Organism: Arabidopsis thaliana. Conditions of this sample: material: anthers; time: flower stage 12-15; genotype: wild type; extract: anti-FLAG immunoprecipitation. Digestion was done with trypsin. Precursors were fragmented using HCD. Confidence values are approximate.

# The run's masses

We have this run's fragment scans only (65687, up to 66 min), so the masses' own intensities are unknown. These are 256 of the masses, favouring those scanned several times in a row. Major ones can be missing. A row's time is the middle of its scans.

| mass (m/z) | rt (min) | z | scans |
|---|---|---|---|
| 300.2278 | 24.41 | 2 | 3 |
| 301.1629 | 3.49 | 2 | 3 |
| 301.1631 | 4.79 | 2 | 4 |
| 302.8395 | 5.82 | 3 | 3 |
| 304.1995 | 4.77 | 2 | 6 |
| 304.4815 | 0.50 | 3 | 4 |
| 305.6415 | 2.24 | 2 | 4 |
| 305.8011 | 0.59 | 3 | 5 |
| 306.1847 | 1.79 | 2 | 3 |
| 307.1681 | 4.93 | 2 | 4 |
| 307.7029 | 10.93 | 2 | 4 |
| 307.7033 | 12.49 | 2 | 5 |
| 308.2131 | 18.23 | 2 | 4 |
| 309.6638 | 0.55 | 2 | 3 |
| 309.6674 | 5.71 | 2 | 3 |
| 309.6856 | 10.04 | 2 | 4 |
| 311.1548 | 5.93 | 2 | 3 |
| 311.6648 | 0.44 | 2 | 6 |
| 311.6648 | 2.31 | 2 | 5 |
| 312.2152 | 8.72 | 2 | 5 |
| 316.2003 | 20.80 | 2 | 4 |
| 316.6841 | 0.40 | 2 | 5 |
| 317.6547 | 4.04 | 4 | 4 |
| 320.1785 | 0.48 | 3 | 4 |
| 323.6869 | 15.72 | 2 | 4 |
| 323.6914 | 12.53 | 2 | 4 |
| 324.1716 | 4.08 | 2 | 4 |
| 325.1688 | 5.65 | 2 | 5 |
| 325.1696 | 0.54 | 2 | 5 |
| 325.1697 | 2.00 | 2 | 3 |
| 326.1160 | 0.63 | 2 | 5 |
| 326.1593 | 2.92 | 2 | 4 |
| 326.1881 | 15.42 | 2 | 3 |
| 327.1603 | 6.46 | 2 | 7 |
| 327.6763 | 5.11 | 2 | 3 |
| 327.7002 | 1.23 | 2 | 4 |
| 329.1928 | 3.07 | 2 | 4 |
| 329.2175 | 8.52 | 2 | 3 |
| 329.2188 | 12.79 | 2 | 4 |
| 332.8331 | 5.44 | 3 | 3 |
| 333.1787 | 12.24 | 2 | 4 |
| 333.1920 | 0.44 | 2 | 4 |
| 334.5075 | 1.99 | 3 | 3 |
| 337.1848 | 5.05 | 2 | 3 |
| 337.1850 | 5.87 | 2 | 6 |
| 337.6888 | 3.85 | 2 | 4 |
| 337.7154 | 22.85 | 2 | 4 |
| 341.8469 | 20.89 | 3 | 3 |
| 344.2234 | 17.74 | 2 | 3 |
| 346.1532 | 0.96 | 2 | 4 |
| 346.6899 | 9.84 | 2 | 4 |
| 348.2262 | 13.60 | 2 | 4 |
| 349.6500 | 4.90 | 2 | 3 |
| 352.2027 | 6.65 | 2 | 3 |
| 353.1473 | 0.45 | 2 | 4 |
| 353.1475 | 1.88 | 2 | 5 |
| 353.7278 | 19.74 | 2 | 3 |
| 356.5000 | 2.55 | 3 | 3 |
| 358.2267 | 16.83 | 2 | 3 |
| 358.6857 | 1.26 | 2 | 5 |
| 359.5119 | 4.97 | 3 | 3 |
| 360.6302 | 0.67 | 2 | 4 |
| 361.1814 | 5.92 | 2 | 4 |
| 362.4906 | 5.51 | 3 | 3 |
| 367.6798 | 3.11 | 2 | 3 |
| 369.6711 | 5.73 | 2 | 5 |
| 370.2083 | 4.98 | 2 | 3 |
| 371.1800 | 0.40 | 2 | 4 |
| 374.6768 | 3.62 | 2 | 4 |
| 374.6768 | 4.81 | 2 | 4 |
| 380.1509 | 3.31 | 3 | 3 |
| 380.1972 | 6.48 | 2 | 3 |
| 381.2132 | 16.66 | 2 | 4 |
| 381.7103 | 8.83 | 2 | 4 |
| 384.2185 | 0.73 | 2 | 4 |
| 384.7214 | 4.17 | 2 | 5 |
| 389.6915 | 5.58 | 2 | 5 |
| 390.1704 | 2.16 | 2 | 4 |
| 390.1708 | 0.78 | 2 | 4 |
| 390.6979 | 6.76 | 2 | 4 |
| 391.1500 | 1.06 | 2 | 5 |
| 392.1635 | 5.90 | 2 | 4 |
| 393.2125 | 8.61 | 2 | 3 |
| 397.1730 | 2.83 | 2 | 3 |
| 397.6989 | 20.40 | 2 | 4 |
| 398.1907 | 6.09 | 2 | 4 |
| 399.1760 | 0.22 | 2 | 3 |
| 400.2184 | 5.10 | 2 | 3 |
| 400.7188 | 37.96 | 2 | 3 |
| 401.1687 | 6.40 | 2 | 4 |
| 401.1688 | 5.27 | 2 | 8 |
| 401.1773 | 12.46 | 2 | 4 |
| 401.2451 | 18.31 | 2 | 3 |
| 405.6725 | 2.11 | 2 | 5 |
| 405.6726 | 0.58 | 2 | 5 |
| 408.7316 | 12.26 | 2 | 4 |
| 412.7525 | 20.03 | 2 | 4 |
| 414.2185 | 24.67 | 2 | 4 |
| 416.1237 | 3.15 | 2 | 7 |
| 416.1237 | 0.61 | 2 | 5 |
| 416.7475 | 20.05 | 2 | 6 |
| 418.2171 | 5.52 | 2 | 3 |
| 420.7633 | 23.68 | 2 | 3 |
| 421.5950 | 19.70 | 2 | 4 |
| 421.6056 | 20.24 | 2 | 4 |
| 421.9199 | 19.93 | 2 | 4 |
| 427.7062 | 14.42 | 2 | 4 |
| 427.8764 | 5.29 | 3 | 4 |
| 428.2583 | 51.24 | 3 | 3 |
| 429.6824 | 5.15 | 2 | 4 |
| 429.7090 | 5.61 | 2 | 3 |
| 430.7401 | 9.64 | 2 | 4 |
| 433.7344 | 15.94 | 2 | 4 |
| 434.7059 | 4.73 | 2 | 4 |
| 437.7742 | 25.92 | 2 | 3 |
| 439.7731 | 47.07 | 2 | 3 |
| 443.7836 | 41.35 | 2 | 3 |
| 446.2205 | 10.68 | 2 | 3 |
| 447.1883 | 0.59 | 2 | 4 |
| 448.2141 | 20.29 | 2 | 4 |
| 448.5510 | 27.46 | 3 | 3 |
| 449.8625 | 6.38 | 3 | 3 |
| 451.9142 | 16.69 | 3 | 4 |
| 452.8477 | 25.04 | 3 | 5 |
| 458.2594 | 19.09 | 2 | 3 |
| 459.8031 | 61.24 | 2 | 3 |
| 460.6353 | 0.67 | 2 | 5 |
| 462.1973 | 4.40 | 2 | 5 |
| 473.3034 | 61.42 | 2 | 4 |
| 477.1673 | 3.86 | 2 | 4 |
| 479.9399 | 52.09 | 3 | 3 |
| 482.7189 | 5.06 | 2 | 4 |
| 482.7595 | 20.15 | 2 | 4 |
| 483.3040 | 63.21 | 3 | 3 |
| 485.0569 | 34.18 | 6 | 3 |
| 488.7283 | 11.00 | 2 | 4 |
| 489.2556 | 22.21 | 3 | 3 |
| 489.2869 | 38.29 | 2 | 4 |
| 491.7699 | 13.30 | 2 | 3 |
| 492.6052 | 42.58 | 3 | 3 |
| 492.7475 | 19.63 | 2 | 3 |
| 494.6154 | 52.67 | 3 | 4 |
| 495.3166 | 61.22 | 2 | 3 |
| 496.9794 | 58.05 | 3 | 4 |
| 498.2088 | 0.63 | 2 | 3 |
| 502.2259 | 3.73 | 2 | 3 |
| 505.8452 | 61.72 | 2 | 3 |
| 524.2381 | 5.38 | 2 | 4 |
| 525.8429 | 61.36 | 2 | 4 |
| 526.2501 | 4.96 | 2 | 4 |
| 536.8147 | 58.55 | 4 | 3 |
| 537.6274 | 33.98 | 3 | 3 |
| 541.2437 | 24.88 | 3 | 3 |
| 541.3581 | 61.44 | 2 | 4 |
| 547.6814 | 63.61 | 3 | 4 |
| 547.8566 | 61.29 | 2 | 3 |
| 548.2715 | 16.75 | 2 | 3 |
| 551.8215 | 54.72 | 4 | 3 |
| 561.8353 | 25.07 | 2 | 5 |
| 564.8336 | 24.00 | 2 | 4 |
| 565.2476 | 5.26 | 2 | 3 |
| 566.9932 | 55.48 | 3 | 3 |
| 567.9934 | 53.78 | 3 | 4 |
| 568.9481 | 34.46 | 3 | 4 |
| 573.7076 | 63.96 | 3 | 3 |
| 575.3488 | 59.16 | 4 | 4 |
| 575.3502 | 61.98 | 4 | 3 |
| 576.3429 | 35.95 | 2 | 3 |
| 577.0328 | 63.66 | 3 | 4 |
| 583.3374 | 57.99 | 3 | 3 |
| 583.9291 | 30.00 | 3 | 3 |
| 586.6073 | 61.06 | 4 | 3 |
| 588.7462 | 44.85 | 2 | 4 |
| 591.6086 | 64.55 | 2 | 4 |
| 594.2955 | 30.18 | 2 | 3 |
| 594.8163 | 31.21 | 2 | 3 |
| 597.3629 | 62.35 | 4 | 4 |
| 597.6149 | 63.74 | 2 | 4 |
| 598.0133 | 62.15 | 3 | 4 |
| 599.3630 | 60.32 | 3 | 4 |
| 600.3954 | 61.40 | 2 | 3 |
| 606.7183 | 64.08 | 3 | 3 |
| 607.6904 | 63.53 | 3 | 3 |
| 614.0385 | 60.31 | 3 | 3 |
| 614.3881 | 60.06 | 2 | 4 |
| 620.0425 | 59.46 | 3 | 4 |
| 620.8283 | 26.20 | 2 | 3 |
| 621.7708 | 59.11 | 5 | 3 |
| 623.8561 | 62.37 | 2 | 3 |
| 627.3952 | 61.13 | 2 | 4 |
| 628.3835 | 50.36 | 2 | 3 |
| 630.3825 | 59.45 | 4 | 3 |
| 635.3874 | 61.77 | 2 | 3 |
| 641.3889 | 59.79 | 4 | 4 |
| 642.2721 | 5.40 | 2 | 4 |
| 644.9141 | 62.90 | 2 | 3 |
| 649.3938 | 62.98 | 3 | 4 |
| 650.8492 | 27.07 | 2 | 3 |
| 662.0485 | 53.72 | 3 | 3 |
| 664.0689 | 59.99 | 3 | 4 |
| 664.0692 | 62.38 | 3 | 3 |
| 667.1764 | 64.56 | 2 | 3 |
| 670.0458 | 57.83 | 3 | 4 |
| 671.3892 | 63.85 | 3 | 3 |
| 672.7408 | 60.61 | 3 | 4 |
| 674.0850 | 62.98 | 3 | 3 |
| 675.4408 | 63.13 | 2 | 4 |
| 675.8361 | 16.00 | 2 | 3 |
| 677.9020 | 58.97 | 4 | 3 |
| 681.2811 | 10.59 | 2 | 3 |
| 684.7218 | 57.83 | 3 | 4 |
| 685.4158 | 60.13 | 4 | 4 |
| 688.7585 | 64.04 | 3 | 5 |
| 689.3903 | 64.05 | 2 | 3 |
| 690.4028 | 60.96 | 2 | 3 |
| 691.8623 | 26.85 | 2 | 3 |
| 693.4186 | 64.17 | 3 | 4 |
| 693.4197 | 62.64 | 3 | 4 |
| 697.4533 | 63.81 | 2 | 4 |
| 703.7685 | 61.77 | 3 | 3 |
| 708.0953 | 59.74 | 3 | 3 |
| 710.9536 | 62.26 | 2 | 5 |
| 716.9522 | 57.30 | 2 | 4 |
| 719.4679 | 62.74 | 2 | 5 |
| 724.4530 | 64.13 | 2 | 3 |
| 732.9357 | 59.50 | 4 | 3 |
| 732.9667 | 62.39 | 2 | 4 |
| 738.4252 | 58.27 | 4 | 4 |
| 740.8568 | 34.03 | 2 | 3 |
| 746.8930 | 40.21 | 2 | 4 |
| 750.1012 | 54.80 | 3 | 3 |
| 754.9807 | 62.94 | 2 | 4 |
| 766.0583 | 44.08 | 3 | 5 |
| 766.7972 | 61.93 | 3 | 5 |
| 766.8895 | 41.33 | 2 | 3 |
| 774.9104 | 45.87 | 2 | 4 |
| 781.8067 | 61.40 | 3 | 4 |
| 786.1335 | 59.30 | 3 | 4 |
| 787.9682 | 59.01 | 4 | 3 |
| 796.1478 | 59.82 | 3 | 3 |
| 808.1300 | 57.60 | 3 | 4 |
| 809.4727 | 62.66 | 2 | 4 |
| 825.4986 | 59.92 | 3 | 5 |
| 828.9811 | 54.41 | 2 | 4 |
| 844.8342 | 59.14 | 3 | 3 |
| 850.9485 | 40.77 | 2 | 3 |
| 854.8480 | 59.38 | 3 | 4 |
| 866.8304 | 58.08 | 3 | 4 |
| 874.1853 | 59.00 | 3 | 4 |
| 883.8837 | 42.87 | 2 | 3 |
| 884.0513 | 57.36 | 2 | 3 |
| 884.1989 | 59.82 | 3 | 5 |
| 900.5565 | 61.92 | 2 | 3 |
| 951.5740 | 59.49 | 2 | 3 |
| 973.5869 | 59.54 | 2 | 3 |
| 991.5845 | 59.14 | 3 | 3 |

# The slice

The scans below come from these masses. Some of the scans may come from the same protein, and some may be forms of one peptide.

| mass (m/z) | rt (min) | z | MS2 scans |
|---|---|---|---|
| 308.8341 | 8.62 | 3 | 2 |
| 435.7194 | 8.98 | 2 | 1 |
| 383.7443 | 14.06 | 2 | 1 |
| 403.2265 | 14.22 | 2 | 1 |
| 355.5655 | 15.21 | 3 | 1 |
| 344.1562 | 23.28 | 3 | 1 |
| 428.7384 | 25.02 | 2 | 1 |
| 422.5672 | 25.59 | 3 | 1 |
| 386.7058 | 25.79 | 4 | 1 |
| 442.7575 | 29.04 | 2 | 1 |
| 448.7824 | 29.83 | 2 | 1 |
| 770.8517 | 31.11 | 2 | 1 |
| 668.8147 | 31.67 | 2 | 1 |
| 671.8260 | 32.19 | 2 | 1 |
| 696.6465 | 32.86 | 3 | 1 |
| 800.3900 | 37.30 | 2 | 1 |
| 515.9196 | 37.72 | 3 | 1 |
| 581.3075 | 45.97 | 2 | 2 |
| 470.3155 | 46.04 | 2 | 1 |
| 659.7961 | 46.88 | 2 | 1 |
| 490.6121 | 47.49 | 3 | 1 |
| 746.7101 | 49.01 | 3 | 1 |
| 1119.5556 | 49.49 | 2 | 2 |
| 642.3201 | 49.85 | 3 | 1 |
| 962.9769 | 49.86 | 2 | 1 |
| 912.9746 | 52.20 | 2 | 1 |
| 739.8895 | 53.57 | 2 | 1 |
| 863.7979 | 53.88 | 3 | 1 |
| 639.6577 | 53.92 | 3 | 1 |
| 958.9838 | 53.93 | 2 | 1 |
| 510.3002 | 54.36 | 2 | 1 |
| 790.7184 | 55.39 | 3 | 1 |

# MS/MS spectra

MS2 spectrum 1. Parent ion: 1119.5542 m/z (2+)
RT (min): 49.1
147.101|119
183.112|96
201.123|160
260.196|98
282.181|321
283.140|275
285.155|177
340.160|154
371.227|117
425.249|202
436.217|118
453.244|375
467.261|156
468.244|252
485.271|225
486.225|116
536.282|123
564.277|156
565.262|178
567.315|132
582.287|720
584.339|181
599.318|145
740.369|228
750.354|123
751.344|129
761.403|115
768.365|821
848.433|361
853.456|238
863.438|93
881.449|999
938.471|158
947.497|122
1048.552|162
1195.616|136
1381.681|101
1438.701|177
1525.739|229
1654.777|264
What each peak is:
ion	m/z
b2-H2O	183.112
b2	201.123
y2	260.196
b3-H2O	282.181
internal VAN	285.155
b4	371.227
b5-H2O	467.261
b5-NH3	468.244
b5	485.271
b6-NH3	567.315
b6	584.339
y7	761.403
y8	848.433
y9	947.497
y10	1048.552
y11	1195.616
y13	1381.681
y14	1438.701
y15	1525.739
y16	1654.777
Candidates, best first:
  VTVANVESGGEFTVSSADDILK	0.90

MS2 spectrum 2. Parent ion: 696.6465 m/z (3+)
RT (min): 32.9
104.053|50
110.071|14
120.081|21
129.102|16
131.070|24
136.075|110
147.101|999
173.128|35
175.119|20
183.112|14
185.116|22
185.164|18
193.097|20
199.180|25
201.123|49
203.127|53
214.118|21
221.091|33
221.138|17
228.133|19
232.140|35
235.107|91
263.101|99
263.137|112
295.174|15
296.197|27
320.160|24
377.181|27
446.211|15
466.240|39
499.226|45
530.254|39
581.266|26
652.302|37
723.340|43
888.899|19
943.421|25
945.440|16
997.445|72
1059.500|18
What each peak is:
ion	m/z
Y immonium	136.075
y1	175.119
a2	199.180
y4	466.240
y10-NH3^2	499.226
y5	581.266
y6	652.302
y7	723.340
y9	943.421
Candidates, best first:
  LIGC(cam)C(cam)NELNAGYAADGYAR	0.90

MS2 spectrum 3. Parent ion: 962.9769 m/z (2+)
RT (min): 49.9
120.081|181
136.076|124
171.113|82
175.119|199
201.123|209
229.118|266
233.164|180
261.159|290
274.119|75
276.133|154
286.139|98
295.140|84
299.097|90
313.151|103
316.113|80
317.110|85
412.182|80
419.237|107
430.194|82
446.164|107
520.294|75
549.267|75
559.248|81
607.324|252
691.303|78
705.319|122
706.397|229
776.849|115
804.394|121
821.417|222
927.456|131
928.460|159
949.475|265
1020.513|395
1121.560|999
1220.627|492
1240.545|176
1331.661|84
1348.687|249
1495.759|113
What each peak is:
ion	m/z
F immonium	120.081
b2	171.113
y1	175.119
internal VT	201.123
internal FQ	276.133
b3	286.139
internal GDGS	317.110
b5-H2O	412.182
b5	430.194
y4	520.294
b6-H2O	559.248
y5	607.324
b7	705.319
y6	706.397
b8	804.394
y7	821.417
y8	949.475
y9	1020.513
y10	1121.560
y11	1220.627
y12-NH3	1331.661
y12	1348.687
y13	1495.759
Candidates, best first:
  IGDGSFQVTAQDVSTMIR	0.99

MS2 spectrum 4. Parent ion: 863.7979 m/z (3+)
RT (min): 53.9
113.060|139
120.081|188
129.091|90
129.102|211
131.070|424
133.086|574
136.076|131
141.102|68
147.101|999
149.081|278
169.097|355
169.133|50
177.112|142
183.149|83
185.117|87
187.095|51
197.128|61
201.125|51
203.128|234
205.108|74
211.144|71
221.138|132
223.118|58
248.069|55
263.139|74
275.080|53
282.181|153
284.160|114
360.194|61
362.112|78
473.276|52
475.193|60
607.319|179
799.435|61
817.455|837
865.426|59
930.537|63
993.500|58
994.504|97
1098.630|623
What each peak is:
ion	m/z
F immonium	120.081
Y immonium	136.076
internal LPA	282.181
internal PVY	360.194
internal SC(cam)N	362.112
internal PVYI	473.276
internal ISC(cam)N	475.193
y5	607.319
b7-H2O	799.435
b7	817.455
y8	930.537
y10	1098.630
Candidates, best first:
  ESKPVYISISC(cam)NLPAIPLPTFSR	0.60

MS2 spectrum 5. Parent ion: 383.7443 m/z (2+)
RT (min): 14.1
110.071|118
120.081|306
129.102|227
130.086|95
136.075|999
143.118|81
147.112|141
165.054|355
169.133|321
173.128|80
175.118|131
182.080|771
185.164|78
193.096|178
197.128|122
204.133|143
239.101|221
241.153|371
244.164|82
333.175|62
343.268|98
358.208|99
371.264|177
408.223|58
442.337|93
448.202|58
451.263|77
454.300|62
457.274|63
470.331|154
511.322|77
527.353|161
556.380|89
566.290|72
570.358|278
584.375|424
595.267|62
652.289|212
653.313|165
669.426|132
What each peak is:
ion	m/z
y1-H2O	129.102
y1-NH3	130.086
y1	147.112
a2	169.133
b2	197.128
y2	244.164
y4	358.208
y5	457.274
y6	570.358
y7	669.426
Candidates, best first:
  PVLVGGPK	0.99

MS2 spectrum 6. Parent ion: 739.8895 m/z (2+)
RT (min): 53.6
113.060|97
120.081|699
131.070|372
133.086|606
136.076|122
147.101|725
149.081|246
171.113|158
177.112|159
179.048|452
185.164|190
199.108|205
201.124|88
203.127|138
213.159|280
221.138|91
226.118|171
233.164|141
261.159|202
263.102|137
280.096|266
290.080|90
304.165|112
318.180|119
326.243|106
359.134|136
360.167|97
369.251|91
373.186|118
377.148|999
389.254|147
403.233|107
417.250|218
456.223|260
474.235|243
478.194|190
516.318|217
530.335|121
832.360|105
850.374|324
What each peak is:
ion	m/z
F immonium	120.081
internal TP-CO	171.113
y1	179.048
a2	185.164
internal TP	199.108
b2	213.159
internal PGA	226.118
internal LF-CO	233.164
internal LF	261.159
y2	280.096
internal FGV	304.165
internal LFG	318.180
b3	326.243
y3-H2O	359.134
internal PGAF	373.186
y3	377.148
internal LFGV	417.250
internal PGAFT	474.235
y4	478.194
b5	530.335
y8-H2O	832.360
y8	850.374
Candidates, best first:
  VILFGVPGAFTPTC(cam)	0.99

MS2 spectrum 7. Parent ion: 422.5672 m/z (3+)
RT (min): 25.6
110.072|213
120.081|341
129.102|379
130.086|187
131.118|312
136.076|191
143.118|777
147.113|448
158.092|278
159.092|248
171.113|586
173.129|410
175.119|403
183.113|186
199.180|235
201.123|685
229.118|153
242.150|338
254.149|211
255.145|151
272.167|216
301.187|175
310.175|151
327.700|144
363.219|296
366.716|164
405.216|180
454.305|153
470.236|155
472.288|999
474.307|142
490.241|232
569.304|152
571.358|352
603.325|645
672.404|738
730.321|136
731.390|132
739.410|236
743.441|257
What each peak is:
ion	m/z
H immonium	110.072
y1-H2O	129.102
y1-NH3	130.086
y1	147.113
a2	158.092
y4	470.236
y5	569.304
y7	739.410
Candidates, best first:
  NADIIAVVHEGK	0.90

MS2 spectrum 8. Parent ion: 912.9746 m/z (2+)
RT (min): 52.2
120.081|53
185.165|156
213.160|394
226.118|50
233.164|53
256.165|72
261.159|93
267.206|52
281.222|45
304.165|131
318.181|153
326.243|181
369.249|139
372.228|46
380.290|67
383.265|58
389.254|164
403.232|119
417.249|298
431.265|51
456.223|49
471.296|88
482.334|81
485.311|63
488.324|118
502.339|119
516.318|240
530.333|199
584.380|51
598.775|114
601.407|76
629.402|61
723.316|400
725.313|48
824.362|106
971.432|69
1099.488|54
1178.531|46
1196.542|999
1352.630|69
Compared with scan 6, this peptide measures about 346.17 Da heavier. Shared peaks include that scan's b2, b3 and b5. Moved by the same mass: that scan's y3 to 723.316 (y6 here), y4 to 824.362 (y7 here), y8 to 1196.542 (y11 here).
What each peak is:
ion	m/z
F immonium	120.081
a2	185.165
b2	213.160
internal PGA	226.118
internal LF-CO	233.164
internal LF	261.159
internal FGV	304.165
internal LFG	318.181
b3	326.243
internal LFGV	417.249
internal ILFG	431.265
a5	502.339
b5	530.333
y11^2	598.775
a6	601.407
b6	629.402
y6	723.316
y7	824.362
y8	971.432
y10	1099.488
y11-H2O	1178.531
y11	1196.542
y13	1352.630
Candidates, best first:
  VILFGVPGAFTPTC(cam)SMK	0.99

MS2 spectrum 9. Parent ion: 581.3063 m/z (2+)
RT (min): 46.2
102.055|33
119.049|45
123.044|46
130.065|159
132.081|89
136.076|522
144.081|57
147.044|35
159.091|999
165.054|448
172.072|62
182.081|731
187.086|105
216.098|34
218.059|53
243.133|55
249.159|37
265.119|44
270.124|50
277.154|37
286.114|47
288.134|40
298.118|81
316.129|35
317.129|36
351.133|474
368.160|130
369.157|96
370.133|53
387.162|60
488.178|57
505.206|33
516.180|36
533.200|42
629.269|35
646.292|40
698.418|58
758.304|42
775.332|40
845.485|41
What each peak is:
ion	m/z
E immonium	102.055
b2	216.098
b6-NH3	629.269
b6	646.292
b7	775.332
y7	845.485
Candidates, best first:
  TNTSLEELVR	0.25

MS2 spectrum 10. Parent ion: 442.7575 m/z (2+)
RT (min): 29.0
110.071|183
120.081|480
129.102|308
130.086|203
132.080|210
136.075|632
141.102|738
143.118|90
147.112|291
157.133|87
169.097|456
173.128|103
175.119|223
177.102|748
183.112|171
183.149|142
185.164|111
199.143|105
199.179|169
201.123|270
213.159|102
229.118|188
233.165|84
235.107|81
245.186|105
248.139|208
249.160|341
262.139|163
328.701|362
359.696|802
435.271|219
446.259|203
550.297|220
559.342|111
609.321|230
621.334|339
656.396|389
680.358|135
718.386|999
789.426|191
What each peak is:
ion	m/z
y1-H2O	129.102
y1-NH3	130.086
y1	147.112
a2	201.123
b2	229.118
y6^2	328.701
y4	446.259
y5	559.342
y6	656.396
Candidates, best first:
  LDPLGLEK	0.98

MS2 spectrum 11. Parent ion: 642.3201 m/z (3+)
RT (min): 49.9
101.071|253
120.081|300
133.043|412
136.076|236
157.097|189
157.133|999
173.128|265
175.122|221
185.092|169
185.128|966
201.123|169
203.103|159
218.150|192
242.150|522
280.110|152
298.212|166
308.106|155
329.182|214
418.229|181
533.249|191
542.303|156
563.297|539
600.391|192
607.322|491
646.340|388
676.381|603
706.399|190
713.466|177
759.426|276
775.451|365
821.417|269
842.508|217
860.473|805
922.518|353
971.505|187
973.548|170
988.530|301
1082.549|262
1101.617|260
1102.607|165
Same neutral mass as scan 3, at another charge and at about the same time. Recurring here: that scan's y1, y5, y6 and y7.
What each peak is:
ion	m/z
Q immonium	101.071
F immonium	120.081
y1	175.122
y5	607.322
y6	706.399
y7	821.417
Candidates, best first:
  IGDGSFQVTAQDVSTMIR	0.60

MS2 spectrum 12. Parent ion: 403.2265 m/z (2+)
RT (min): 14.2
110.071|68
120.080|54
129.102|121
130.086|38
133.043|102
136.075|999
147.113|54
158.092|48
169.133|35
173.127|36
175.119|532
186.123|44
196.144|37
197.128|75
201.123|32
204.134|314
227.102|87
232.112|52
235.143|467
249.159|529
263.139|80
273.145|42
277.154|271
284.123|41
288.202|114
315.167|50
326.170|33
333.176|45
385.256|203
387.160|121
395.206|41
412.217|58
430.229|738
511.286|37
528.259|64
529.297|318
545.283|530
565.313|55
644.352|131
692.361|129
What each peak is:
ion	m/z
y1-H2O	129.102
y1-NH3	130.086
Y immonium	136.075
y1	147.113
internal VP-CO	169.133
y2-H2O	186.123
internal VP	197.128
y2	204.134
internal PE	227.102
internal YV-CO	235.143
a2	249.159
internal YV	263.139
b2	277.154
internal PEG	284.123
y3-H2O	315.167
internal VPE	326.170
y3	333.176
y4-H2O	412.217
y4	430.229
y5-H2O	511.286
y5	529.297
y6	692.361
Candidates, best first:
  IYVPEGK	0.99

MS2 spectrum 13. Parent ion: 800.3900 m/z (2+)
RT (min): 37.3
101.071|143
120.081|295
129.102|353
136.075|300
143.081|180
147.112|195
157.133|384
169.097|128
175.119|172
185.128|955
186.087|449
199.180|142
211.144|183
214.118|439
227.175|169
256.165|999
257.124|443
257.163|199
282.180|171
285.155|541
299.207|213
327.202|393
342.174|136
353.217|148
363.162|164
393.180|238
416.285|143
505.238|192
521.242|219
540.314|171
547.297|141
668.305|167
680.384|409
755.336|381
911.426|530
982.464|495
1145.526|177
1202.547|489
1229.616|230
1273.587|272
What each peak is:
ion	m/z
Q immonium	101.071
F immonium	120.081
y1-H2O	129.102
Y immonium	136.075
internal AA	143.081
y1	147.112
a2	157.133
b2	185.128
internal AAA	214.118
b3	256.165
internal AAAA	285.155
a4	299.207
b4	327.202
y3	393.180
y4	521.242
y5	668.305
y6	755.336
y8	911.426
y9	982.464
y10	1145.526
y11	1202.547
y12	1273.587
Candidates, best first:
  IAAAAGYAGVSFQMDK	0.90

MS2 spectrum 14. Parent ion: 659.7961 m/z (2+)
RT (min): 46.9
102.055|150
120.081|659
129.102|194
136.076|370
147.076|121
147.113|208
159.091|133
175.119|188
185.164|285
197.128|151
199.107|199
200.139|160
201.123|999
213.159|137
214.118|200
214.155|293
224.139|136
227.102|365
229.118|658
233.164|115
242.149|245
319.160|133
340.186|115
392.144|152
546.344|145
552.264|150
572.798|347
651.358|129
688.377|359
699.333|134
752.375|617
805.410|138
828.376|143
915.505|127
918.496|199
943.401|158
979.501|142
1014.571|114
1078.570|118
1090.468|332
What each peak is:
ion	m/z
E immonium	102.055
F immonium	120.081
y1-H2O	129.102
y1	147.113
a2	201.123
b2	229.118
internal EFD	392.144
y4	552.264
y5	699.333
y6	828.376
y7	943.401
y8	1090.468
Candidates, best first:
  VEFDEFFEEK	0.99

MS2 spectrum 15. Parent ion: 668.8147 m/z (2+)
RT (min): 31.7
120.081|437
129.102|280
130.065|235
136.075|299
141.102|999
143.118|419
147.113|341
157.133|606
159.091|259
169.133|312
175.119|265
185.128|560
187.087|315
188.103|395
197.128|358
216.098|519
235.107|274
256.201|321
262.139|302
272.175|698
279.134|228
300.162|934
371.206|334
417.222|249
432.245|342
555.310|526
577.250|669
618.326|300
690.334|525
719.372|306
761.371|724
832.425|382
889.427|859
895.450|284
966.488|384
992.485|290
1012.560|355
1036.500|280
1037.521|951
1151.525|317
What each peak is:
ion	m/z
y1-H2O	129.102
y1	147.113
W immonium	159.091
a2	188.103
b2	216.098
y2	262.139
y4	432.245
y5	618.326
y6	719.372
y8	992.485
Candidates, best first:
  NTEC(cam)LTWGIDK	0.99
Looks chimeric with: LWAAAQSEIGYK, charge 2, m/z 668.85; its peaks: b3 371.206, y8 895.450, y9 966.488, y10 1037.521

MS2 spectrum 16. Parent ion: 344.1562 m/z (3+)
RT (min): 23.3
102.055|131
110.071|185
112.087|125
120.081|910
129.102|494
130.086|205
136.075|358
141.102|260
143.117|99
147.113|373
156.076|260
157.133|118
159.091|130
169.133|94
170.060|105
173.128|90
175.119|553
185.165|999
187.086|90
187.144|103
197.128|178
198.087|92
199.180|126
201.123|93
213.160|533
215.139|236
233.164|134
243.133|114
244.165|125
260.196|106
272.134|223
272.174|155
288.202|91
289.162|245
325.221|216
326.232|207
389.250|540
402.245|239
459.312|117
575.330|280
What each peak is: none
Candidates, best first: unassigned

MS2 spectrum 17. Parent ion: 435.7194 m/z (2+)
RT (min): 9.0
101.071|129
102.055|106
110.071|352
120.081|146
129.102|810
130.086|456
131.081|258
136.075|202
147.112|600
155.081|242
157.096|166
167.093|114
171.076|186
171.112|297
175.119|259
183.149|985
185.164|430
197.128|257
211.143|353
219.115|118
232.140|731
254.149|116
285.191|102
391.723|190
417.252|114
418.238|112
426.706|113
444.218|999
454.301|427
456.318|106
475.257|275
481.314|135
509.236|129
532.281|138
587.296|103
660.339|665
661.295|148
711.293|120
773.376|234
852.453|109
What each peak is:
ion	m/z
y1	175.119
a2	183.149
b2	211.143
y2	232.140
y4	444.218
y7	773.376
Candidates, best first:
  PLTDPDGR	0.98

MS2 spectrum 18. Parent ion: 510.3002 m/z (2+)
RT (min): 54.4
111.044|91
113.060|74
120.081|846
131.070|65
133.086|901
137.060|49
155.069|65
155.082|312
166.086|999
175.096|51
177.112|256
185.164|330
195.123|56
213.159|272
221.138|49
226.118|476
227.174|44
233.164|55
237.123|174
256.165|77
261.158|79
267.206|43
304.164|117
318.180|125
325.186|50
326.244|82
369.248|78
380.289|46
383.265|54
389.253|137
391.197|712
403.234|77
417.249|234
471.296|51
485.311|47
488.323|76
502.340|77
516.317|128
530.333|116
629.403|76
Against scan 6, this peptide measures about 459.18 Da lighter. The peaks in common include that scan's b2, b3 and b5. Moved by the same mass: scan 6's y8 to 391.197 (y4 here).
What each peak is:
ion	m/z
F immonium	120.081
internal PG	155.082
y1	166.086
a2	185.164
b2	213.159
internal PGA	226.118
internal IL	227.174
internal LF-CO	233.164
y2	237.123
internal LF	261.158
internal FGV	304.164
internal LFG	318.180
internal VPGA	325.186
b3	326.244
y4	391.197
internal LFGV	417.249
a5	502.340
b5	530.333
b6	629.403
Candidates, best first:
  VILFGVPGAF	0.99

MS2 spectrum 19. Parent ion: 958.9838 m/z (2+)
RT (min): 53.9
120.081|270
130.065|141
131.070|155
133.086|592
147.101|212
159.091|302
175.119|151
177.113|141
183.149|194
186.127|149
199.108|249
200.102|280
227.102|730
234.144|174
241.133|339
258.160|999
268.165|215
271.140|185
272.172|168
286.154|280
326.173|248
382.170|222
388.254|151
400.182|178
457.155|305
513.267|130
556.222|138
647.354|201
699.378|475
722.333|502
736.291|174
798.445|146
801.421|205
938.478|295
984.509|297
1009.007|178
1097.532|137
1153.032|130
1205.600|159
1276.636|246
What each peak is:
ion	m/z
b4-H2O	382.170
y4	388.254
b4	400.182
b5	513.267
y6	647.354
y11	1205.600
y12	1276.636
Candidates, best first:
  EAAQLQAC(cam)LDAVMQGLAK	0.90

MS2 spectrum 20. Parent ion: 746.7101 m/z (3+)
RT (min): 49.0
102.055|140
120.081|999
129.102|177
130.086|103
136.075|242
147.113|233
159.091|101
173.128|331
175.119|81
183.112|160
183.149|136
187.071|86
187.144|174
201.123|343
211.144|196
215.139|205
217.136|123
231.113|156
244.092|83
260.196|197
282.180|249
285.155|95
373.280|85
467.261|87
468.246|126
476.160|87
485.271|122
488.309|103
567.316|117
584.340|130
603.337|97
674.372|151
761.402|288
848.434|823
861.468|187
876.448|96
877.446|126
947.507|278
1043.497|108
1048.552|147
The same neutral mass as scan 1, in a different charge state and at about the same time. The peaks in common include scan 1's b2, b5, b6, y2, y7, y8, y9 and y10.
What each peak is:
ion	m/z
E immonium	102.055
F immonium	120.081
y1-H2O	129.102
y1-NH3	130.086
y1	147.113
a2	173.128
b2-H2O	183.112
internal GE	187.071
y3^2	187.144
b2	201.123
internal GGE	244.092
y2	260.196
b3-H2O	282.180
internal VAN	285.155
y3	373.280
b5-H2O	467.261
b5-NH3	468.246
b5	485.271
y4	488.309
b6-NH3	567.316
b6	584.340
y5	603.337
y6	674.372
y7	761.402
y8	848.434
y9	947.507
b11	1043.497
y10	1048.552
Candidates, best first:
  VTVANVESGGEFTVSSADDILK	0.99

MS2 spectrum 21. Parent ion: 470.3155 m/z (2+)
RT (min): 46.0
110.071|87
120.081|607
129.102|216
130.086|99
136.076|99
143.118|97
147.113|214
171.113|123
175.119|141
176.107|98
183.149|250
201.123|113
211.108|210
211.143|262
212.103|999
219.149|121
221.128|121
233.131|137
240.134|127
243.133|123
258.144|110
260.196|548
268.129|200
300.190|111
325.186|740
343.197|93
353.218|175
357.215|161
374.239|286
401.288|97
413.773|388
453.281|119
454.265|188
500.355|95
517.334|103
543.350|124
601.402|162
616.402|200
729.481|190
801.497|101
What each peak is:
ion	m/z
y1-H2O	129.102
y1-NH3	130.086
y1	147.113
a2	183.149
b2	211.143
y6-NH3^2	300.190
y8^2	413.773
y5	517.334
y6	616.402
y7	729.481
Candidates, best first:
  LPLVGLISK	0.95

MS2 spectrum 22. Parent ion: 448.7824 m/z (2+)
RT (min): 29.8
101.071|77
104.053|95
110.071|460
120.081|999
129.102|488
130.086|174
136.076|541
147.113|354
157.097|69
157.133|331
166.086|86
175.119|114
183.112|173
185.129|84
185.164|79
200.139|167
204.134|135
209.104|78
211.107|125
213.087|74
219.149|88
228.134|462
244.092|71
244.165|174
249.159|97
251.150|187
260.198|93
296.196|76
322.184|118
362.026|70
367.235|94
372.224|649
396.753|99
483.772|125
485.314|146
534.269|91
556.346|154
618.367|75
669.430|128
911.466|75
What each peak is:
ion	m/z
y1-H2O	129.102
y1-NH3	130.086
y1	147.113
a2	200.139
y2	204.134
b2-NH3	211.107
b2	228.134
y4	372.224
y6	556.346
y7	669.430
Candidates, best first:
  LNLAIPAGK	0.99

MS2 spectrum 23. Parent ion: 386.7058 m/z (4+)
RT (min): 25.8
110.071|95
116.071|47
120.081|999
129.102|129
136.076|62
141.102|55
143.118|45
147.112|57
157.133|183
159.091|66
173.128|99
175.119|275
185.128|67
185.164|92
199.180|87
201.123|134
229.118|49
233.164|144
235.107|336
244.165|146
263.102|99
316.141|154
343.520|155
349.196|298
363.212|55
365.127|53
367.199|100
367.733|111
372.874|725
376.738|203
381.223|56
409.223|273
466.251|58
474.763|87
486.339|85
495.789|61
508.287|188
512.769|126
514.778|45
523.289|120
What each peak is:
ion	m/z
H immonium	110.071
F immonium	120.081
a2	157.133
y1	175.119
b2	185.128
a3	244.165
internal KPH	363.212
y3	409.223
y8^2	512.769
Candidates, best first:
  AISTFPENFKPHR	0.90

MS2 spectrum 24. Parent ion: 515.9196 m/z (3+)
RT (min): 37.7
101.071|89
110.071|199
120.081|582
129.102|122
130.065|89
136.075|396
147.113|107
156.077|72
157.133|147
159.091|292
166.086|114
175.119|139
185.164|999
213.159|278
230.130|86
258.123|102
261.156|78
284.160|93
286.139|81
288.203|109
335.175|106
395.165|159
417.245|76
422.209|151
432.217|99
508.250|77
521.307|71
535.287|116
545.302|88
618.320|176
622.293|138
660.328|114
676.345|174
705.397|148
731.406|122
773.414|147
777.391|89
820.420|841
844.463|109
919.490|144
What each peak is:
ion	m/z
H immonium	110.071
F immonium	120.081
y1	175.119
y2	288.203
b4	395.165
y3	417.245
b5	508.250
b6	622.293
y5	676.345
y6	777.391
Candidates, best first:
  HDAALNFTC(cam)VELR	0.99
Looks chimeric with: WALDIAEGR, charge 2, m/z 515.77; its peaks: b2 258.123, y4 432.217, y5 545.302, y6 660.328, y7 773.414

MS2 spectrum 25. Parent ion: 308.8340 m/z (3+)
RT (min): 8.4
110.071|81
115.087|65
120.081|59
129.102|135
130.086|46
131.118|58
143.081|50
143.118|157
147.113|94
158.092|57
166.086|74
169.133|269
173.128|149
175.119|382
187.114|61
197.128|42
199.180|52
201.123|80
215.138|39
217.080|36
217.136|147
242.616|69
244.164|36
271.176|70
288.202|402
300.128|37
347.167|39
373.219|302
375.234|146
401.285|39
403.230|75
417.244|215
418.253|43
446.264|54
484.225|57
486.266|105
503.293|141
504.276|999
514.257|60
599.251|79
What each peak is:
ion	m/z
H immonium	110.071
y1-NH3	158.092
y1	175.119
y4^2	242.616
y5^2	300.128
y3	347.167
y4	484.225
y5	599.251
Candidates, best first:
  VLIDHGDR	0.95

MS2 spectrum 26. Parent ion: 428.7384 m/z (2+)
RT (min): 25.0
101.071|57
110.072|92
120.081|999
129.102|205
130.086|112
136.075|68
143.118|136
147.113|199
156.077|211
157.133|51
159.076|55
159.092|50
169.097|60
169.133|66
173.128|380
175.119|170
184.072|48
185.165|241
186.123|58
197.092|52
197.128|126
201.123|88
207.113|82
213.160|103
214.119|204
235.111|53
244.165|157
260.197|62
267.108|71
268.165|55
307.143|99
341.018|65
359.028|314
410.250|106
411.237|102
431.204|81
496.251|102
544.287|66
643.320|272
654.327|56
What each peak is:
ion	m/z
Q immonium	101.071
H immonium	110.072
F immonium	120.081
y1	156.077
a2	186.123
b2-NH3	197.092
b2	214.119
y2-NH3	267.108
y3	431.204
y4	544.287
Candidates, best first:
  VNVLFQH	0.95

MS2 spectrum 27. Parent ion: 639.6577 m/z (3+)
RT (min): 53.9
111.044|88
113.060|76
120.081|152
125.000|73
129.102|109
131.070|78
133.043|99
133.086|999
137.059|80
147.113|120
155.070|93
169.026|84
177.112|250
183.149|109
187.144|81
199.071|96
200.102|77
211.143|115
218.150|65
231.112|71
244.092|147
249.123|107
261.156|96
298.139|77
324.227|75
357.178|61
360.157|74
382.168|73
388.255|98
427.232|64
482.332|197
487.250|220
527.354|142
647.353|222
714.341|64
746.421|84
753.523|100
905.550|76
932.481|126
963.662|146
What each peak is:
ion	m/z
y1-H2O	129.102
C(cam) immonium	133.043
y1	147.113
y2	218.150
b4-H2O	382.168
y4	388.255
y6	647.353
y7	746.421
y9	932.481
Candidates, best first:
  EAAQLQAC(cam)LDAVMQGLAK	0.90

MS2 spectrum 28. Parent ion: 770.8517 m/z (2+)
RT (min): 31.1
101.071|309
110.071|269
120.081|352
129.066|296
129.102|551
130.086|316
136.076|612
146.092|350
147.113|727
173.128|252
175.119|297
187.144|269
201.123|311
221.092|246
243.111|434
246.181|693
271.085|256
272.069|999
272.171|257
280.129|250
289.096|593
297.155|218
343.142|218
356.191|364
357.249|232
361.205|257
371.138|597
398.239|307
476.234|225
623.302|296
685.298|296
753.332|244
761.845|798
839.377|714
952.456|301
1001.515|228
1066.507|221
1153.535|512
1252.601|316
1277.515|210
What each peak is:
ion	m/z
a1	101.071
F immonium	120.081
y1-H2O	129.102
y1-NH3	130.086
y1	147.113
internal LS-CO	173.128
internal LS	201.123
y2	246.181
b2-H2O	271.085
b2-NH3	272.069
b2	289.096
y3	361.205
b3-NH3	371.138
y4	476.234
y5	623.302
b6-NH3	685.298
prec-H2O^2	761.845
y7	839.377
y8	952.456
y9	1066.507
y10	1153.535
y11	1252.601
b11-H2O	1277.515
Candidates, best first:
  QC(cam)VSNLSEFDDVK	0.99

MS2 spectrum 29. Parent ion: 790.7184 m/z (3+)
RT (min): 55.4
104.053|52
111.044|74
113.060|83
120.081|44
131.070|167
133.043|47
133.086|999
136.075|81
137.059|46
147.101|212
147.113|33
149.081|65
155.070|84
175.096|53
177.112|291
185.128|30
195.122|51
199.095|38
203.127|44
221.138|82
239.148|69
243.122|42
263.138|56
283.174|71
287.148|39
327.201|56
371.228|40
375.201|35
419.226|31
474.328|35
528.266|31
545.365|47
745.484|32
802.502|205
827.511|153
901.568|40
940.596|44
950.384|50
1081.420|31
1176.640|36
What each peak is:
ion	m/z
M immonium	104.053
C(cam) immonium	133.043
Y immonium	136.075
y1	147.113
y4	474.328
y5	545.365
y7	745.484
y8	802.502
y9	901.568
b10	950.384
b11	1081.420
y11	1176.640
Candidates, best first:
  AATGDAGYQDMLDC(cam)VGSIATLLK	0.90

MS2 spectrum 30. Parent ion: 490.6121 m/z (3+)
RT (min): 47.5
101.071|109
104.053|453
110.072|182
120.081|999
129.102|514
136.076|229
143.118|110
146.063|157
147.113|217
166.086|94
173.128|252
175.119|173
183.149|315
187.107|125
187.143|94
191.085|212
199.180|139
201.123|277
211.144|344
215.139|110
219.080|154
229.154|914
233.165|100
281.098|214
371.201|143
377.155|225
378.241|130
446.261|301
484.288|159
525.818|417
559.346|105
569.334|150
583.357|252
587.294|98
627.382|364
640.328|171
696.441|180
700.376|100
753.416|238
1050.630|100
What each peak is:
ion	m/z
M immonium	104.053
H immonium	110.072
y1-H2O	129.102
y1	147.113
a2	191.085
b2	219.080
y3	371.201
y4	484.288
y10^2	525.818
y11^2	569.334
y5	583.357
y6	696.441
y10	1050.630
Candidates, best first:
  MSLSPGSLIVLSHK as its M+1 isotope	0.99

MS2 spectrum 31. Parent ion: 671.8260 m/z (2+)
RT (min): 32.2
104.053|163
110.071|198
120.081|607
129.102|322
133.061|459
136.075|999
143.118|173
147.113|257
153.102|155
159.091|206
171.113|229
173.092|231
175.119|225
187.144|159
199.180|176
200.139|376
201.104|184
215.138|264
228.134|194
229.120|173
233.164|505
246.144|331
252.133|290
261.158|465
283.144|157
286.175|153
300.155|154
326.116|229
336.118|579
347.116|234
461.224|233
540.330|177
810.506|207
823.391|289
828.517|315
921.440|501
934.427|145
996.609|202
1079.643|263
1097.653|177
What each peak is:
ion	m/z
M immonium	104.053
F immonium	120.081
y1-H2O	129.102
Y immonium	136.075
y1	147.113
a2	233.164
b2	261.158
y8	823.391
y9-NH3	934.427
Candidates, best first:
  LFMQGYGGDLNK	0.90

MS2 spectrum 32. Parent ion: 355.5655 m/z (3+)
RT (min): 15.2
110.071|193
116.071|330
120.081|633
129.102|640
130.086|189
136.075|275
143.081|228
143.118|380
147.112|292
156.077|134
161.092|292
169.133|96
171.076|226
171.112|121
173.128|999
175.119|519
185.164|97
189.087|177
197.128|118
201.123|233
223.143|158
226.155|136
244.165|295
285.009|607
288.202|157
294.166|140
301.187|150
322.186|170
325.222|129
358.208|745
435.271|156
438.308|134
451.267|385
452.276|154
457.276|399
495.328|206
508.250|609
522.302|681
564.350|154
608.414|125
Relative to scan 5, the neutral mass is about 298.20 Da heavier. Recurring here: scan 5's y1, y2, y4 and y5. Moved by the same mass: that scan's b2 to 495.328 (b5 here).
What each peak is:
ion	m/z
y1-H2O	129.102
y1-NH3	130.086
a2	143.118
y1	147.112
b2	171.112
y2-H2O	226.155
y2	244.165
y3	301.187
internal VKP	325.222
y4	358.208
internal KPVL	438.308
y5	457.276
b5	495.328
b6	608.414
Candidates, best first:
  AVKPVLVGGPK	0.99

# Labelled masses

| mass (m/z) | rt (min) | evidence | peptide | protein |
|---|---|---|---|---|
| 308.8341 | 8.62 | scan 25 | VLIDHGDR | BAM2 |
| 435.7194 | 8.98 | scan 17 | PLTDPDGR | BAM2 |
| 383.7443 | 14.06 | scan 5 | PVLVGGPK | PDC2 |
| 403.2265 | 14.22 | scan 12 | IYVPEGK | PDC2 |
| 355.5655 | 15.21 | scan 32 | AVKPVLVGGPK | PDC2 |
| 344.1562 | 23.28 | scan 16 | not assigned | - |
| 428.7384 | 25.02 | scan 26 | VNVLFQH | PDC2 |
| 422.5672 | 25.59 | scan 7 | NADIIAVVHEGK | PSD2 |
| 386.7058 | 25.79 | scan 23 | AISTFPENFKPHR | 2-oxoglutarate dehydrogenase, mitochondrial (A0A7G2FPY4) |
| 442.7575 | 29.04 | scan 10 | LDPLGLEK | 2-oxoglutarate dehydrogenase, mitochondrial (A0A7G2FPY4) |
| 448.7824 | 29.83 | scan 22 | LNLAIPAGK | PSD2 |
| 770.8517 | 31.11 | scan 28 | QC(cam)VSNLSEFDDVK | 2-oxoglutarate dehydrogenase, mitochondrial (A0A7G2FPY4) |
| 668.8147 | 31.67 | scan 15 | NTEC(cam)LTWGIDK | BAM2 |
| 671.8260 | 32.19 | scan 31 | LFMQGYGGDLNK | PSD2 |
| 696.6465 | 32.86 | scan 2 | LIGC(cam)C(cam)NELNAGYAADGYAR | PDC2 (or a close relative) |
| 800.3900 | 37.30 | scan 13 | IAAAAGYAGVSFQMDK | At2g37500 |
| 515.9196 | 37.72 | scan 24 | HDAALNFTC(cam)VELR | BAM2 |
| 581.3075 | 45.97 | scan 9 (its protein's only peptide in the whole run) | TNTSLEELVR (only a guess) | Uncharacterized protein (A0A654FUP5), if the peptide is right (rests on one peptide) |
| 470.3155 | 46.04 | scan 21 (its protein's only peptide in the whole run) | LPLVGLISK | LPEAT1 (rests on one peptide) |
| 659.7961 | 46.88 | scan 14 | VEFDEFFEEK | BAM2 |
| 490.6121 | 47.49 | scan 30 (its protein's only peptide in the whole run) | MSLSPGSLIVLSHK as its M+1 isotope | hypothetical protein (A0A384KM82) (rests on one peptide) |
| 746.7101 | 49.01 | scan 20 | VTVANVESGGEFTVSSADDILK | PRXIIB |
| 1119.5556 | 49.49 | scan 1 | VTVANVESGGEFTVSSADDILK | PRXIIB |
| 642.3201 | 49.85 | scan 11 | IGDGSFQVTAQDVSTMIR (uncertain) | PDC2 (or a close relative), if the peptide is right |
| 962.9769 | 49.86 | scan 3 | IGDGSFQVTAQDVSTMIR | PDC2 (or a close relative) |
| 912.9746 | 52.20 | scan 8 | VILFGVPGAFTPTC(cam)SMK | PRXIIB |
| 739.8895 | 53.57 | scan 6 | VILFGVPGAFTPTC(cam) | PRXIIB (or a close relative) |
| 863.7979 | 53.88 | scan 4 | ESKPVYISISC(cam)NLPAIPLPTFSR (uncertain) | PDC2, if the peptide is right |
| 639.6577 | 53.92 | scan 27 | EAAQLQAC(cam)LDAVMQGLAK | At2g37500 |
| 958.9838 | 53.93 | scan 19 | EAAQLQAC(cam)LDAVMQGLAK | At2g37500 |
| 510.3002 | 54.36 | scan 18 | VILFGVPGAF | PRXIIB (or a close relative) |
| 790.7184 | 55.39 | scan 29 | AATGDAGYQDMLDC(cam)VGSIATLLK | At2g37500 |

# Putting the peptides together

- Scans 1, 6, 8, 18 and 20: 4 peptides of Peroxiredoxin-2B (PRXIIB, Q9XEX2). These scans cover residues 38-54 and 139-160 of its 162 residues. 2 of the peptides could also come from a close relative.
- Scans 2, 3, 5, 12, 26 and 32: 6 peptides of Pyruvate decarboxylase 2 (PDC2, Q9FFT4). These scans cover residues 86-104, 253-263, 393-399, 411-417 and 482-499 of its 607 residues. 2 of the peptides could also come from a close relative. Scans 4 and 11 may belong here too.
- Scans 7, 22 and 31: 3 peptides of Phosphatidylserine decarboxylase proenzyme 2 (PSD2, A0A7G2F3P2). These scans cover residues 382-390, 563-574 and 834-845 of its 2192 residues.
- Scans 10, 23 and 28: 3 peptides of 2-oxoglutarate dehydrogenase, mitochondrial (AT9943_LOCUS23167, A0A7G2FPY4). These scans cover residues 141-148, 608-620 and 854-866 of its 1497 residues.
- Scans 13, 19, 27 and 29: 3 peptides of Arginine biosynthesis bifunctional protein ArgJ, chloroplastic (At2g37500, Q9ZUR7). These scans cover residues 140-162, 312-329 and 382-397 of its 468 residues.
- Scans 14, 15, 17, 24 and 25: 5 peptides of Beta-amylase 2, chloroplastic (BAM2, O65258). These scans cover residues 214-224, 246-255, 353-360, 417-429 and 485-492 of its 542 residues.